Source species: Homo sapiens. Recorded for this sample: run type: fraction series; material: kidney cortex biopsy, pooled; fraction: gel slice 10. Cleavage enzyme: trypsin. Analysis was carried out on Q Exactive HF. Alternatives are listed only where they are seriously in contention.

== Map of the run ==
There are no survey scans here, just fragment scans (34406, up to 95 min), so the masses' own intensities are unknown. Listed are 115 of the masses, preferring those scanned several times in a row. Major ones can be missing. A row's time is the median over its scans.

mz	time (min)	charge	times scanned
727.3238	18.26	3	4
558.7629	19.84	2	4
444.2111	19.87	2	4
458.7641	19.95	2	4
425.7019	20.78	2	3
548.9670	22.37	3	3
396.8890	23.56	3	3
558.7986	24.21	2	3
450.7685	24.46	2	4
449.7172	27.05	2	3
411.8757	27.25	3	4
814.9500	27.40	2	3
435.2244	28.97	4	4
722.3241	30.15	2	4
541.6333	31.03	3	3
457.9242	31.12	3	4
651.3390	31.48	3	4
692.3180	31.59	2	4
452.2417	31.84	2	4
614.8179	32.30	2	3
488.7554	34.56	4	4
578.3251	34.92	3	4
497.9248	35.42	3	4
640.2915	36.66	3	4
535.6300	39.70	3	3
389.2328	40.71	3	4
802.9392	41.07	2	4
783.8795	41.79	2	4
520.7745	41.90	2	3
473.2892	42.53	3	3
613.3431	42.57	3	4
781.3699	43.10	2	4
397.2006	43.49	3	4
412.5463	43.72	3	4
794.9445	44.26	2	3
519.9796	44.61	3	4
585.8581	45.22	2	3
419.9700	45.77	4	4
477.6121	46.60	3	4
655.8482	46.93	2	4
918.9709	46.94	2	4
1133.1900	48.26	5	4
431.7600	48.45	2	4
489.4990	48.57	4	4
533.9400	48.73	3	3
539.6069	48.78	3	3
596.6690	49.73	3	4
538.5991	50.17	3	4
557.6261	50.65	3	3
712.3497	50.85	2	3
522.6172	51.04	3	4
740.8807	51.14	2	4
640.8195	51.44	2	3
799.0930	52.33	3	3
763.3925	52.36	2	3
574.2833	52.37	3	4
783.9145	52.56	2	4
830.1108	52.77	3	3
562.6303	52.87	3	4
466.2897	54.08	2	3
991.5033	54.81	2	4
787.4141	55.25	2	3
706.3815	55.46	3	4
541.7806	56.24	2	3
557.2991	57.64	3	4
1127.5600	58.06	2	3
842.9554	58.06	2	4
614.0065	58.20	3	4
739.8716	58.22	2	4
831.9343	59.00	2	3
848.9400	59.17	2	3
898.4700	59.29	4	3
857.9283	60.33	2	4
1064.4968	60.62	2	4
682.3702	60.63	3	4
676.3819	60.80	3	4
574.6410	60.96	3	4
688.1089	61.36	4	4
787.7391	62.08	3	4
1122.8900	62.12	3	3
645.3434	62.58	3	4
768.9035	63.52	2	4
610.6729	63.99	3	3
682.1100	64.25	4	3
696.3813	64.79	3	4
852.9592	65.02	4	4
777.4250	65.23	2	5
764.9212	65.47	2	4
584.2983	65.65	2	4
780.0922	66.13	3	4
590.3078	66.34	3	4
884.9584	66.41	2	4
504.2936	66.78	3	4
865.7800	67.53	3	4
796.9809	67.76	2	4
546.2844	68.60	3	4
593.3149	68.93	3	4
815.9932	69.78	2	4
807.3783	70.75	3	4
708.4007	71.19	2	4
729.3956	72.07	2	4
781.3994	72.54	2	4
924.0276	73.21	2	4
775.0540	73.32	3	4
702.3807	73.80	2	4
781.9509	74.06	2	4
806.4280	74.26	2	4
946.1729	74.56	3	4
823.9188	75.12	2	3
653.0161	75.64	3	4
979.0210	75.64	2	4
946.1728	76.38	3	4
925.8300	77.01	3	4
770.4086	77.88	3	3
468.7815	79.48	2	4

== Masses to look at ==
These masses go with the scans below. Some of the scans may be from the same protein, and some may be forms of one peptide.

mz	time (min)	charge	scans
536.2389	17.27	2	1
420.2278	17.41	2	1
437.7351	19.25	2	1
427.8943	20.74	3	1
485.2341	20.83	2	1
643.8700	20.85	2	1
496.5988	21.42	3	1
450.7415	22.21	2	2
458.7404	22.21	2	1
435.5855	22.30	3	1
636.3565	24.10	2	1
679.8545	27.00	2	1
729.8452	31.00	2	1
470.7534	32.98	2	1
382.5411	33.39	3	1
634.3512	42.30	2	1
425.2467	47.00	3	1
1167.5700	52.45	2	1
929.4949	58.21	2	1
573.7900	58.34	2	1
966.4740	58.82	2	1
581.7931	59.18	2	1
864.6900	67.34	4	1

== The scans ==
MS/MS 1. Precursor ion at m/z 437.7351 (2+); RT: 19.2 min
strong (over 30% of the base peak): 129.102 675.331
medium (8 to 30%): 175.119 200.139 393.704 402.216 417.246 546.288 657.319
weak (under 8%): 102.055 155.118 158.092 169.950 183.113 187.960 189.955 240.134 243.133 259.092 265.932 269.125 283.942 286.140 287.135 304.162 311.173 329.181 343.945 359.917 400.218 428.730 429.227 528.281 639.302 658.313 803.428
Ranking: {"AKEELER": 0.99}
Source protein: Ezrin (EZR, P15311) (or a close relative)
Fragment ions: 175.119 -> y1, 304.162 -> y2, 417.246 -> y3, 546.288 -> y4, 675.331 -> y5, 803.428 -> y6, 402.216 -> y6++, 200.139 -> b2, 329.181 -> b3, 158.092 -> y1-NH3, 287.135 -> y2-NH3, 400.218 -> y3-NH3, 528.281 -> y4-H2O, 657.319 -> y5-H2O, 393.704 -> y6-NH3++, 183.113 -> b2-NH3, 311.173 -> b3-H2O, 428.730 -> precursor-H2O++, 243.133 -> int EL, 259.092 -> int EE, 102.055 -> imm E

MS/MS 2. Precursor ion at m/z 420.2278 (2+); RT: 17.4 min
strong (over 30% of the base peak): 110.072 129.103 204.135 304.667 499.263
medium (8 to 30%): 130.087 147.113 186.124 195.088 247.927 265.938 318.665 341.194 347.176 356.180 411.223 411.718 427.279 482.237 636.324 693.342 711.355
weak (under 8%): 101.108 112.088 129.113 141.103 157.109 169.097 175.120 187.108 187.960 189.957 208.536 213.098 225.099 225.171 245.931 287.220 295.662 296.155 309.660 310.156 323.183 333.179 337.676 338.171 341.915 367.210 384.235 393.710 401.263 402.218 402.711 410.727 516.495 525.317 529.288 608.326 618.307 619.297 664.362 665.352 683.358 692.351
Ranking: {"RLNDHGK": 0.98}
Source protein: Epsin-1 (EPN1, Q9Y6I3) (or a close relative)
Fragment ions: 147.113 -> y1, 204.135 -> y2, 341.194 -> y3, 384.235 -> b3, 499.263 -> b4, 636.324 -> b5, 318.665 -> b5++, 693.342 -> b6, 347.176 -> b6++, 129.103 -> y1-H2O, 130.087 -> y1-NH3, 186.124 -> y2-H2O, 187.108 -> y2-NH3, 323.183 -> y3-H2O, 367.210 -> b3-NH3, 482.237 -> b4-NH3, 618.307 -> b5-H2O, 619.297 -> b5-NH3, 309.660 -> b5-H2O++, 338.171 -> b6-H2O++, 129.113 -> a1, 608.326 -> a5, 665.352 -> a6, 411.223 -> precursor-H2O++, 411.718 -> precursor-NH3++, 195.088 -> int HG, 101.108 -> imm K, 110.072 -> imm H, 112.088 -> imm R-NH3

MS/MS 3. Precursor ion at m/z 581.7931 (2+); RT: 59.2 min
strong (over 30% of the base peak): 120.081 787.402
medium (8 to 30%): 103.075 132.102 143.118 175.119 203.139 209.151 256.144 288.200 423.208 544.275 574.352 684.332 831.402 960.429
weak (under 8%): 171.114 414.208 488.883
Ranking: {"[Acetyl]-QRIDEFEAL": 0.75}
Source protein: Ezrin (EZR, P15311), if the peptide is right
Fragment ions: 132.102 -> y1, 203.139 -> y2, 684.332 -> b5, 831.402 -> b6, 120.081 -> imm F

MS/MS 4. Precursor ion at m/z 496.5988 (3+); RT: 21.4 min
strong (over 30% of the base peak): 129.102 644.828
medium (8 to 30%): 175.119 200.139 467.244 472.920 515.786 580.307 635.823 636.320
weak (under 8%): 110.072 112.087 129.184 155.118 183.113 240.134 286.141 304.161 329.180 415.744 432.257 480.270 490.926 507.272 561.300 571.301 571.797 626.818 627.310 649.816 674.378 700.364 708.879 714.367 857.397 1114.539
Ranking: {"KAERELSEQIQ[Deamidated]R": 0.60}
Source protein: Ezrin (EZR, P15311), if the peptide is right
Fragment ions: 175.119 -> y1, 304.161 -> y2, 580.307 -> y9++, 644.828 -> y10++, 200.139 -> b2, 329.180 -> b3, 571.301 -> y9-H2O++, 571.797 -> y9-NH3++, 635.823 -> y10-H2O++, 636.320 -> y10-NH3++, 183.113 -> b2-NH3, 490.926 -> precursor-NH3+++, 112.087 -> imm R-NH3

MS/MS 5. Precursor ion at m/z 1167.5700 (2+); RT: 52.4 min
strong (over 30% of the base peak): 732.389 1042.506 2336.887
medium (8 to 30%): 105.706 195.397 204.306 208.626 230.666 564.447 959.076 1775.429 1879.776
Ranking: {"GIDASDYQTVQIFYPSKDGTK as its M+1 isotope": 0.55}
Source protein: Prolyl endopeptidase (PREP, P48147), if the peptide is right
Fragment ions: 732.389 -> y7, 1042.506 -> y9

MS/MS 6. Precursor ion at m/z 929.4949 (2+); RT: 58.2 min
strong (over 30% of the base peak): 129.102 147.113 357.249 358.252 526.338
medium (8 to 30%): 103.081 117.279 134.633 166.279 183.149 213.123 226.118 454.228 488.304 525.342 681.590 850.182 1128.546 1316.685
Ranking: {"KDINATEEQVLEEIVK": 0.90}
Source protein: Acyl-CoA synthetase short-chain family member 3, mitochondrial (ACSS3, Q9H6R3)
Fragment ions: 147.113 -> y1, 488.304 -> y4, 1316.685 -> y11, 1128.546 -> b10, 129.102 -> y1-H2O, 226.118 -> b2-H2O, 454.228 -> b4-NH3

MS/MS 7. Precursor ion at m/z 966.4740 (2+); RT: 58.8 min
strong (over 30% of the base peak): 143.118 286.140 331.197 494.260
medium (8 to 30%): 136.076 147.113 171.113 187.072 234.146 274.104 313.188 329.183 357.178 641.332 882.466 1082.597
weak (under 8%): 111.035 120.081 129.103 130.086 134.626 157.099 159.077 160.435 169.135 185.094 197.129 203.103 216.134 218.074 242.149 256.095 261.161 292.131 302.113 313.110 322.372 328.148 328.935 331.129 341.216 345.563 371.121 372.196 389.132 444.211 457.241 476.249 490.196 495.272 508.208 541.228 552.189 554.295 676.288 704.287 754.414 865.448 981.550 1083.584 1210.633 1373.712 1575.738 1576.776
Ranking: {"GIDASDYQTVQIFYPSK": 0.99}
Source protein: Prolyl endopeptidase (PREP, P48147)
Fragment ions: 147.113 -> y1, 234.146 -> y2, 331.197 -> y3, 494.260 -> y4, 641.332 -> y5, 754.414 -> y6, 882.466 -> y7, 981.550 -> y8, 1082.597 -> y9, 1210.633 -> y10, 1373.712 -> y11, 171.113 -> b2, 286.140 -> b3, 357.178 -> b4, 444.211 -> b5, 129.103 -> y1-H2O, 130.086 -> y1-NH3, 216.134 -> y2-H2O, 313.188 -> y3-H2O, 476.249 -> y4-H2O, 865.448 -> y7-NH3, 541.228 -> b6-H2O, 704.287 -> b7-H2O, 143.118 -> a2, 329.183 -> a4, 157.099 -> int PS-CO, 159.077 -> int AS, 185.094 -> int PS, 187.072 -> int DA, 242.149 -> int QI, 256.095 -> int DAS-H2O, 261.161 -> int IF, 274.104 -> int DAS, 292.131 -> int YQ, 341.216 -> int VQI, 389.132 -> int DASD, 457.241 -> int QTVQ, 508.208 -> int DYQT, 120.081 -> imm F, 136.076 -> imm Y

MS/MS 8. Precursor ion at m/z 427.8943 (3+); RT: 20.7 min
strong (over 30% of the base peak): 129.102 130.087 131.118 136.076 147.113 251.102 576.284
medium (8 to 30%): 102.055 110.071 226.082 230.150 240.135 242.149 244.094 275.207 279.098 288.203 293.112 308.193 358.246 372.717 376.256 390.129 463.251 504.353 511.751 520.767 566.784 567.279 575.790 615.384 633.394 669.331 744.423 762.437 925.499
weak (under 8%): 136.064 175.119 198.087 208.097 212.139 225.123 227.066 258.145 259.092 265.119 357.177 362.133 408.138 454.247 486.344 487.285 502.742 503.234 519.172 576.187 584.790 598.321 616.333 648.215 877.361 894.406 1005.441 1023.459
Ranking: {"LQDYEEKTKK": 0.99}
Source protein: Ezrin (EZR, P15311)
Fragment ions: 147.113 -> y1, 275.207 -> y2, 376.256 -> y3, 504.353 -> y4, 633.394 -> y5, 762.437 -> y6, 925.499 -> y7, 463.251 -> y7++, 520.767 -> y8++, 584.790 -> y9++, 242.149 -> b2, 357.177 -> b3, 129.102 -> y1-H2O, 130.087 -> y1-NH3, 358.246 -> y3-H2O, 486.344 -> y4-H2O, 615.384 -> y5-H2O, 308.193 -> y5-H2O++, 744.423 -> y6-H2O, 372.717 -> y6-H2O++, 454.247 -> y7-H2O++, 575.790 -> y9-H2O++, 576.284 -> y9-NH3++, 225.123 -> b2-NH3, 212.139 -> int KT-H2O, 230.150 -> int KT, 240.135 -> int EK-H2O, 244.094 -> int QD, 251.102 -> int DY-CO, 258.145 -> int EK, 259.092 -> int EE, 265.119 -> int YE-CO, 279.098 -> int DY, 293.112 -> int YE, 390.129 -> int DYE-H2O, 408.138 -> int DYE, 487.285 -> int EKTK, 102.055 -> imm E, 136.076 -> imm Y

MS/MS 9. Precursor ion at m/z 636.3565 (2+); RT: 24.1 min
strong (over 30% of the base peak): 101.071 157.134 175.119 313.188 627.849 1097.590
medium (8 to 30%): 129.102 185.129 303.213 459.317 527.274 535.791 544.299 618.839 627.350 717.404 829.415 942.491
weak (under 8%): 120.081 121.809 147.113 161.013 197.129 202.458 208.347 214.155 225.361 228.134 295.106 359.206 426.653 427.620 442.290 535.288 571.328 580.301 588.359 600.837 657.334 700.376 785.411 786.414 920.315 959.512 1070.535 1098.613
Ranking: {"ALQLEEERKR": 0.99}
Source protein: Ezrin (EZR, P15311)
Fragment ions: 175.119 -> y1, 303.213 -> y2, 459.317 -> y3, 588.359 -> y4, 717.404 -> y5, 359.206 -> y5++, 959.512 -> y7, 544.299 -> y8++, 600.837 -> y9++, 185.129 -> b2, 313.188 -> b3, 1097.590 -> b9, 442.290 -> y3-NH3, 571.328 -> y4-NH3, 700.376 -> y5-NH3, 829.415 -> y6-NH3, 942.491 -> y7-NH3, 535.288 -> y8-H2O++, 535.791 -> y8-NH3++, 157.134 -> a2, 627.350 -> precursor-H2O++, 627.849 -> precursor-NH3++, 101.071 -> imm Q

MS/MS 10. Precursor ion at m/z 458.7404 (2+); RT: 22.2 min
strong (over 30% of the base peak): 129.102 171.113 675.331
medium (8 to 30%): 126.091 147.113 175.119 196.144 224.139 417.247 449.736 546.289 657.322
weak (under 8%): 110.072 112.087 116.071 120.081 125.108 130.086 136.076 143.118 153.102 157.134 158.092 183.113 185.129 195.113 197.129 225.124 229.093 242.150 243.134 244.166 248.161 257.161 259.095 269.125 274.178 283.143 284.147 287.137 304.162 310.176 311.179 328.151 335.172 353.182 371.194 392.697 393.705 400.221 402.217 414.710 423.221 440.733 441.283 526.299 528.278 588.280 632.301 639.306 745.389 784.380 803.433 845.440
Relative to scan 1, the neutral mass is about 42.01 Da heavier. The peaks in common include scan 1's y1, y2, y3, y4, y5, y6 and y6++. Moved by the same mass: scan 1's b2 to 242.150, b3 to 371.194.
Ranking: {"[Acetyl]-AKEELER": 0.85}
Source protein: Ezrin (EZR, P15311) (or a close relative)
Fragment ions: 175.119 -> y1, 304.162 -> y2, 417.247 -> y3, 546.289 -> y4, 675.331 -> y5, 803.433 -> y6, 402.217 -> y6++, 242.150 -> b2, 371.194 -> b3, 158.092 -> y1-NH3, 287.137 -> y2-NH3, 400.221 -> y3-NH3, 528.278 -> y4-H2O, 657.322 -> y5-H2O, 393.705 -> y6-NH3++, 224.139 -> b2-H2O, 225.124 -> b2-NH3, 353.182 -> b3-H2O, 449.736 -> precursor-H2O++, 243.134 -> int EL, 259.095 -> int EE, 112.087 -> imm R-NH3

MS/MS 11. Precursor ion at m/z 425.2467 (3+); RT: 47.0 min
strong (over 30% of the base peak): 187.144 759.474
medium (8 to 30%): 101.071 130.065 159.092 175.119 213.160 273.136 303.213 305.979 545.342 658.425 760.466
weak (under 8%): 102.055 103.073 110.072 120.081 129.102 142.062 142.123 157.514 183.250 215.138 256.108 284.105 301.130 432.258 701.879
Ranking: {"TINWTLLEKR": 0.99}
Source protein: Protein kinase C delta type (PRKCD, Q05655)
Fragment ions: 175.119 -> y1, 303.213 -> y2, 432.258 -> y3, 545.342 -> y4, 658.425 -> y5, 759.474 -> y6, 215.138 -> b2, 187.144 -> a2, 273.136 -> int NW-CO, 301.130 -> int NW, 102.055 -> imm E, 159.092 -> imm W

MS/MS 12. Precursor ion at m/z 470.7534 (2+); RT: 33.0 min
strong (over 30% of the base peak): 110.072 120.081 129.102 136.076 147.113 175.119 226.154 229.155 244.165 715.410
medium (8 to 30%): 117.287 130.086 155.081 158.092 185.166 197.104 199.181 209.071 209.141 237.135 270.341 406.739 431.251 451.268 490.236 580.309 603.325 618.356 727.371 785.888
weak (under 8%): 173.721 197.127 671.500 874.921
Ranking: {"GRFELYR": 0.99}
Source protein: Protein kinase C delta type (PRKCD, Q05655)
Fragment ions: 175.119 -> y1, 451.268 -> y3, 580.309 -> y4, 727.371 -> y5, 490.236 -> b4, 603.325 -> b5, 158.092 -> y1-NH3, 197.104 -> b2-NH3, 120.081 -> imm F, 136.076 -> imm Y

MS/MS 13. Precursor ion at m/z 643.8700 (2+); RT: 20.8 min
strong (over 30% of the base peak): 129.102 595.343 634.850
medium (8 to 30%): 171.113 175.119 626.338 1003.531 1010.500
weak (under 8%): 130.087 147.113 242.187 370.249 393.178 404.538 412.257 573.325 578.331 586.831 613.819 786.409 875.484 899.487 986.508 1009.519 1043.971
Ranking: {"[Acetyl]-KLQETKELQK": 0.40, "K[Acetyl]LQETKELQK": 0.25, "KLQEEIVNSVK": 0.20}
Source protein: Kinesin-like protein KIF14 (KIF14, Q15058), if the peptide is right
Fragment ions under the best match: 147.113 -> y1, 875.484 -> y7, 171.113 -> b1, 412.257 -> b3, 899.487 -> b7, 129.102 -> y1-H2O, 130.087 -> y1-NH3, 986.508 -> y8-NH3

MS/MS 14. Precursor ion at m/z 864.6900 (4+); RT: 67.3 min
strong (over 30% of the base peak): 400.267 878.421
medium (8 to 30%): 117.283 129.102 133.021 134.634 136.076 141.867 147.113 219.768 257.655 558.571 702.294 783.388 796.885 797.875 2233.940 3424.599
Ranking: {"EKIPIIVGDYGPMWVYPTSTFDC[Carbamidomethyl]VVADPRK as its M+2 isotope": 0.60}
Source protein: Sorting nexin-9 (SNX9, Q9Y5X1), if the peptide is right
Fragment ions: 147.113 -> y1, 400.267 -> y3, 796.885 -> y14++, 878.421 -> y15++, 129.102 -> y1-H2O, 136.076 -> imm Y

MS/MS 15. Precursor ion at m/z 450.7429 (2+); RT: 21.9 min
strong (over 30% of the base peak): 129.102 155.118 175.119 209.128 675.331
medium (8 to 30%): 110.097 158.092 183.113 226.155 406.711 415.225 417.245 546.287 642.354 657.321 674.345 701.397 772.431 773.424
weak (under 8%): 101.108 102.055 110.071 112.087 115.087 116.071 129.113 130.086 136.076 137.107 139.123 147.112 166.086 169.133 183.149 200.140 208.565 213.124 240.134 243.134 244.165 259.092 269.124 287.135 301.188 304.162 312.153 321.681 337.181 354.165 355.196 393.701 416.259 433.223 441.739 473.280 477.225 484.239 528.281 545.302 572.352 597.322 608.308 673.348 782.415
Relative to scan 1, this peptide measures about 26.02 Da heavier. The peaks in common include that scan's y1, y2, y3, y4 and y5. Shifted by that mass: scan 1's b2 to 226.155, b3 to 355.196.
Ranking: {"[Delta:H(2)C(2)]-AKEELER": 0.85}
Source protein: Ezrin (EZR, P15311) (or a close relative)
Fragment ions: 175.119 -> y1, 304.162 -> y2, 417.245 -> y3, 546.287 -> y4, 675.331 -> y5, 226.155 -> b2, 355.196 -> b3, 484.239 -> b4, 597.322 -> b5, 158.092 -> y1-NH3, 287.135 -> y2-NH3, 528.281 -> y4-H2O, 657.321 -> y5-H2O, 393.701 -> y6-NH3++, 209.128 -> b2-NH3, 441.739 -> precursor-H2O++, 243.134 -> int EL, 259.092 -> int EE, 101.108 -> imm K, 102.055 -> imm E, 112.087 -> imm R-NH3, 129.113 -> imm R

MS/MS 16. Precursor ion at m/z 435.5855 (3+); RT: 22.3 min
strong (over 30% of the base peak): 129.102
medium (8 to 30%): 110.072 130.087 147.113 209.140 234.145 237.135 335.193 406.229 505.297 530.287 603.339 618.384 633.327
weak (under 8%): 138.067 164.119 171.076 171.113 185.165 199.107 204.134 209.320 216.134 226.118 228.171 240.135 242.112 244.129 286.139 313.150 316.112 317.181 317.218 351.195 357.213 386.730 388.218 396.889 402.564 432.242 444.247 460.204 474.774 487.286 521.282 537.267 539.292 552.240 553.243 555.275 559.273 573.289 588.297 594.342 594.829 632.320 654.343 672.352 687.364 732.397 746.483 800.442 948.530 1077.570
Ranking: {"VKESDKLVATSK": 0.99}
Source protein: Sorting nexin-9 (SNX9, Q9Y5X1)
Fragment ions: 147.113 -> y1, 234.145 -> y2, 335.193 -> y3, 406.229 -> y4, 505.297 -> y5, 618.384 -> y6, 746.483 -> y7, 948.530 -> y9, 474.774 -> y9++, 1077.570 -> y10, 539.292 -> y10++, 603.339 -> y11++, 402.564 -> y11+++, 228.171 -> b2, 357.213 -> b3, 444.247 -> b4, 559.273 -> b5, 687.364 -> b6, 800.442 -> b7, 129.102 -> y1-H2O, 130.087 -> y1-NH3, 216.134 -> y2-H2O, 317.181 -> y3-H2O, 388.218 -> y4-H2O, 487.286 -> y5-H2O, 530.287 -> y10-H2O++, 594.342 -> y11-H2O++, 594.829 -> y11-NH3++, 460.204 -> int KESD

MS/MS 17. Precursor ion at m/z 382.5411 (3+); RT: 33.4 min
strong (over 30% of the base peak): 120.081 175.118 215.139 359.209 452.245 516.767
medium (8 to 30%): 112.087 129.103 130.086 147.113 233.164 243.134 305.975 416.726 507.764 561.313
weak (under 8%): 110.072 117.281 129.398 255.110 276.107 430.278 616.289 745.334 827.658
Ranking: {"LEADRMAALR": 0.99}
Source protein: Ezrin (EZR, P15311)
Fragment ions: 175.118 -> y1, 430.278 -> y4, 561.313 -> y5, 359.209 -> y6++, 416.726 -> y7++, 452.245 -> y8++, 516.767 -> y9++, 243.134 -> b2, 507.764 -> y9-H2O++, 215.139 -> a2, 112.087 -> imm R-NH3

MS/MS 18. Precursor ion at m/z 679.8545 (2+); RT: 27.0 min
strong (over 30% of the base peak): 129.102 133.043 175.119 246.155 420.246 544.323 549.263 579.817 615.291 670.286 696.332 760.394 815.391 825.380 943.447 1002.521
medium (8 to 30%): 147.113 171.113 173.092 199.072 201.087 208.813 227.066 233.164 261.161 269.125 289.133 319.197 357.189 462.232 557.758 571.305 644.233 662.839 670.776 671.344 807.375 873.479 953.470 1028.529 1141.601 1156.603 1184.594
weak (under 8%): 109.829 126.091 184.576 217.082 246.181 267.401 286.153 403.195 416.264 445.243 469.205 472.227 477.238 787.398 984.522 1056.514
Ranking: {"AERELSEQIQR": 0.99}
Source protein: Ezrin (EZR, P15311)
Fragment ions: 175.119 -> y1, 416.264 -> y3, 544.323 -> y4, 760.394 -> y6, 873.479 -> y7, 1002.521 -> y8, 579.817 -> y9++, 201.087 -> b2, 357.189 -> b3, 815.391 -> b7, 943.447 -> b8, 472.227 -> b8++, 1184.594 -> b10, 286.153 -> y2-NH3, 984.522 -> y8-H2O, 1141.601 -> y9-NH3, 571.305 -> y9-NH3++, 469.205 -> b4-NH3, 173.092 -> a2, 787.398 -> a7, 1156.603 -> a10, 671.344 -> precursor-NH3++

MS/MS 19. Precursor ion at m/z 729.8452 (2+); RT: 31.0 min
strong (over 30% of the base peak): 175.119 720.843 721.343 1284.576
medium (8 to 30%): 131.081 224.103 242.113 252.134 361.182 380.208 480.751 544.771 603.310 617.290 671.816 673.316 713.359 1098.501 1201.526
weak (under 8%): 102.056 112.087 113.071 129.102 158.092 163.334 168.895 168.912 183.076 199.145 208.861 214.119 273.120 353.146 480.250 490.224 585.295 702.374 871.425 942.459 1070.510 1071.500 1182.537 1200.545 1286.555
Ranking: {"[Acetyl]-AQEEAERLEADR": 0.90}
Source protein: Ezrin (EZR, P15311)
Fragment ions: 175.119 -> y1, 361.182 -> y3, 490.224 -> y4, 603.310 -> y5, 380.208 -> y6++, 480.250 -> y8++, 544.771 -> y9++, 673.316 -> y11++, 242.113 -> b2, 1098.501 -> b9, 1284.576 -> b11, 158.092 -> y1-NH3, 273.120 -> y2-NH3, 585.295 -> y5-H2O, 871.425 -> y7-NH3, 942.459 -> y8-NH3, 1070.510 -> y9-H2O, 1071.500 -> y9-NH3, 1200.545 -> y10-NH3, 224.103 -> b2-H2O, 353.146 -> b3-H2O, 214.119 -> a2, 720.843 -> precursor-H2O++, 721.343 -> precursor-NH3++, 102.056 -> imm E, 112.087 -> imm R-NH3

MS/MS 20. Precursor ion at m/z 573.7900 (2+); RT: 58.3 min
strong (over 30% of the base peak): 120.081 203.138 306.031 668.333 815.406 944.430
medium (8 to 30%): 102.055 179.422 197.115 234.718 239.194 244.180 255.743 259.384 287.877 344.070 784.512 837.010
Ranking: unidentified

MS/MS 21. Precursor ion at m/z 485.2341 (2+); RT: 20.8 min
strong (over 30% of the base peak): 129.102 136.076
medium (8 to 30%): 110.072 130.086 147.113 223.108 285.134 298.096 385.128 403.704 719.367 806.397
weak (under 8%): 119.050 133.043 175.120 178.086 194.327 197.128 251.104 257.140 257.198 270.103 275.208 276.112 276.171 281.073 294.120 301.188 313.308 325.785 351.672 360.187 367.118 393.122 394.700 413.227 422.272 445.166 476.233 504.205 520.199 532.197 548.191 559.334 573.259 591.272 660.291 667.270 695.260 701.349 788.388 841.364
Ranking: {"YSC[Carbamidomethyl]HFKK": 0.99}
Source protein: Prolyl endopeptidase (PREP, P48147)
Fragment ions: 147.113 -> y1, 275.208 -> y2, 422.272 -> y3, 559.334 -> y4, 719.367 -> y5, 360.187 -> y5++, 806.397 -> y6, 403.704 -> y6++, 251.104 -> b2, 548.191 -> b4, 695.260 -> b5, 129.102 -> y1-H2O, 130.086 -> y1-NH3, 257.198 -> y2-H2O, 351.672 -> y5-NH3++, 788.388 -> y6-H2O, 394.700 -> y6-H2O++, 393.122 -> b3-H2O, 223.108 -> a2, 520.199 -> a4, 667.270 -> a5, 476.233 -> precursor-H2O++, 257.140 -> int HF-CO, 270.103 -> int C[Carbamidomethyl]H-CO, 276.171 -> int FK, 285.134 -> int HF, 298.096 -> int C[Carbamidomethyl]H, 367.118 -> int SC[Carbamidomethyl]H-H2O, 385.128 -> int SC[Carbamidomethyl]H, 413.227 -> int HFK, 445.166 -> int C[Carbamidomethyl]HF, 532.197 -> int SC[Carbamidomethyl]HF, 573.259 -> int C[Carbamidomethyl]HFK, 110.072 -> imm H, 133.043 -> imm C(cam), 136.076 -> imm Y

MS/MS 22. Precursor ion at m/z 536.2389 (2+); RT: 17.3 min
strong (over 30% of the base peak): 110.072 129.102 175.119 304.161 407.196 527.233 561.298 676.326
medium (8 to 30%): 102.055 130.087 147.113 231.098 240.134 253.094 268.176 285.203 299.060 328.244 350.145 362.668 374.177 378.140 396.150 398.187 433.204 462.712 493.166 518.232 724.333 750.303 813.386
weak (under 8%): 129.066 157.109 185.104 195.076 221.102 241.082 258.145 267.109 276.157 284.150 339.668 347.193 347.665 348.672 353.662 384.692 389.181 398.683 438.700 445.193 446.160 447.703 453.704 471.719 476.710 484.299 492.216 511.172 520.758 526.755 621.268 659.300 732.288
Ranking: {"EEHDKEER": 0.99}
Source protein: Epsin-1 (EPN1, Q9Y6I3)
Fragment ions: 175.119 -> y1, 304.161 -> y2, 433.204 -> y3, 561.298 -> y4, 676.326 -> y5, 813.386 -> y6, 407.196 -> y6++, 471.719 -> y7++, 396.150 -> b3, 157.109 -> y1-H2O, 659.300 -> y5-NH3, 398.187 -> y6-H2O++, 398.683 -> y6-NH3++, 462.712 -> y7-H2O++, 241.082 -> b2-H2O, 378.140 -> b3-H2O, 493.166 -> b4-H2O, 621.268 -> b5-H2O, 750.303 -> b6-H2O, 102.055 -> a1, 231.098 -> a2, 527.233 -> precursor-H2O++, 240.134 -> int KE-H2O, 253.094 -> int HD, 258.145 -> int KE, 267.109 -> int EH, 110.072 -> imm H

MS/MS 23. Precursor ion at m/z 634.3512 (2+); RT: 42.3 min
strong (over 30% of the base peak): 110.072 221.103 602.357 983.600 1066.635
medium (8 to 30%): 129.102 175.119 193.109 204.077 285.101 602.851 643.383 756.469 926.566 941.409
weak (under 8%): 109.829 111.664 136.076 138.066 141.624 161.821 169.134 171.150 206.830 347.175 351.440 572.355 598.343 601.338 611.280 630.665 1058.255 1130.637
Ranking: {"HM[Oxidation]GGILAVANIR": 0.99}
Source protein: Prolyl endopeptidase (PREP, P48147)
Fragment ions: 175.119 -> y1, 572.355 -> y5, 643.383 -> y6, 756.469 -> y7, 926.566 -> y9, 983.600 -> y10, 1130.637 -> y11, 285.101 -> b2, 1066.635 -> y11-CH4SO, 221.103 -> b2-CH4SO, 110.072 -> imm H

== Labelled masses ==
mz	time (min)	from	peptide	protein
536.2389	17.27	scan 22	EEHDKEER	EPN1
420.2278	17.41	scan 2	RLNDHGK	EPN1 (or a close relative)
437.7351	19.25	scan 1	AKEELER	EZR (or a close relative)
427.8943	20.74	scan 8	LQDYEEKTKK	EZR
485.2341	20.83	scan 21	YSC[Carbamidomethyl]HFKK	PREP
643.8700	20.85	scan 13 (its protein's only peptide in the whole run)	[Acetyl]-KLQETKELQK (only a guess)	KIF14, if the peptide is right (rests on one peptide)
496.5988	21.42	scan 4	KAERELSEQIQ[Deamidated]R (uncertain)	EZR, if the peptide is right
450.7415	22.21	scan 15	[Delta:H(2)C(2)]-AKEELER	EZR (or a close relative)
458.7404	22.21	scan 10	[Acetyl]-AKEELER	EZR (or a close relative)
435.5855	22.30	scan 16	VKESDKLVATSK	SNX9
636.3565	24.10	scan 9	ALQLEEERKR	EZR
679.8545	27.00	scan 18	AERELSEQIQR	EZR
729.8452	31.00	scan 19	[Acetyl]-AQEEAERLEADR	EZR
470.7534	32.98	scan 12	GRFELYR	PRKCD
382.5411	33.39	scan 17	LEADRMAALR	EZR
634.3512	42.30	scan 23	HM[Oxidation]GGILAVANIR	PREP
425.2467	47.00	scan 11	TINWTLLEKR	PRKCD
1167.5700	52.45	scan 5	GIDASDYQTVQIFYPSKDGTK as its M+1 isotope (uncertain)	PREP, if the peptide is right
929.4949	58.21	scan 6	KDINATEEQVLEEIVK	ACSS3
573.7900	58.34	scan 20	no label	-
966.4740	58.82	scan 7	GIDASDYQTVQIFYPSK	PREP
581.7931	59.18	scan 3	[Acetyl]-QRIDEFEAL (uncertain)	EZR, if the peptide is right
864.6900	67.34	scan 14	EKIPIIVGDYGPMWVYPTSTFDC[Carbamidomethyl]VVADPRK as its M+2 isotope (uncertain)	SNX9, if the peptide is right

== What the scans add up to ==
- Scans 1, 8, 9, 10, 15, 17, 18 and 19: 6 peptides of Ezrin (EZR, P15311). These scans cover residues 351-405 of its 586 residues. 1 of the peptides could also come from a close relative. Scans 3 and 4 may belong here too.
- Scans 2 and 22: 2 peptides of Epsin-1 (EPN1, Q9Y6I3). These scans cover residues 63-69 and 222-229 of its 576 residues. 1 of the peptides could also come from a close relative.
- Scans 7, 21 and 23: 3 peptides of Prolyl endopeptidase (PREP, P48147). These scans cover residues 76-82, 429-445 and 494-505 of its 710 residues. Scan 5 may belong here too.
- Scans 11 and 12: 2 peptides of Protein kinase C delta type (PRKCD, Q05655). These scans cover residues 443-449 and 605-614 of its 676 residues.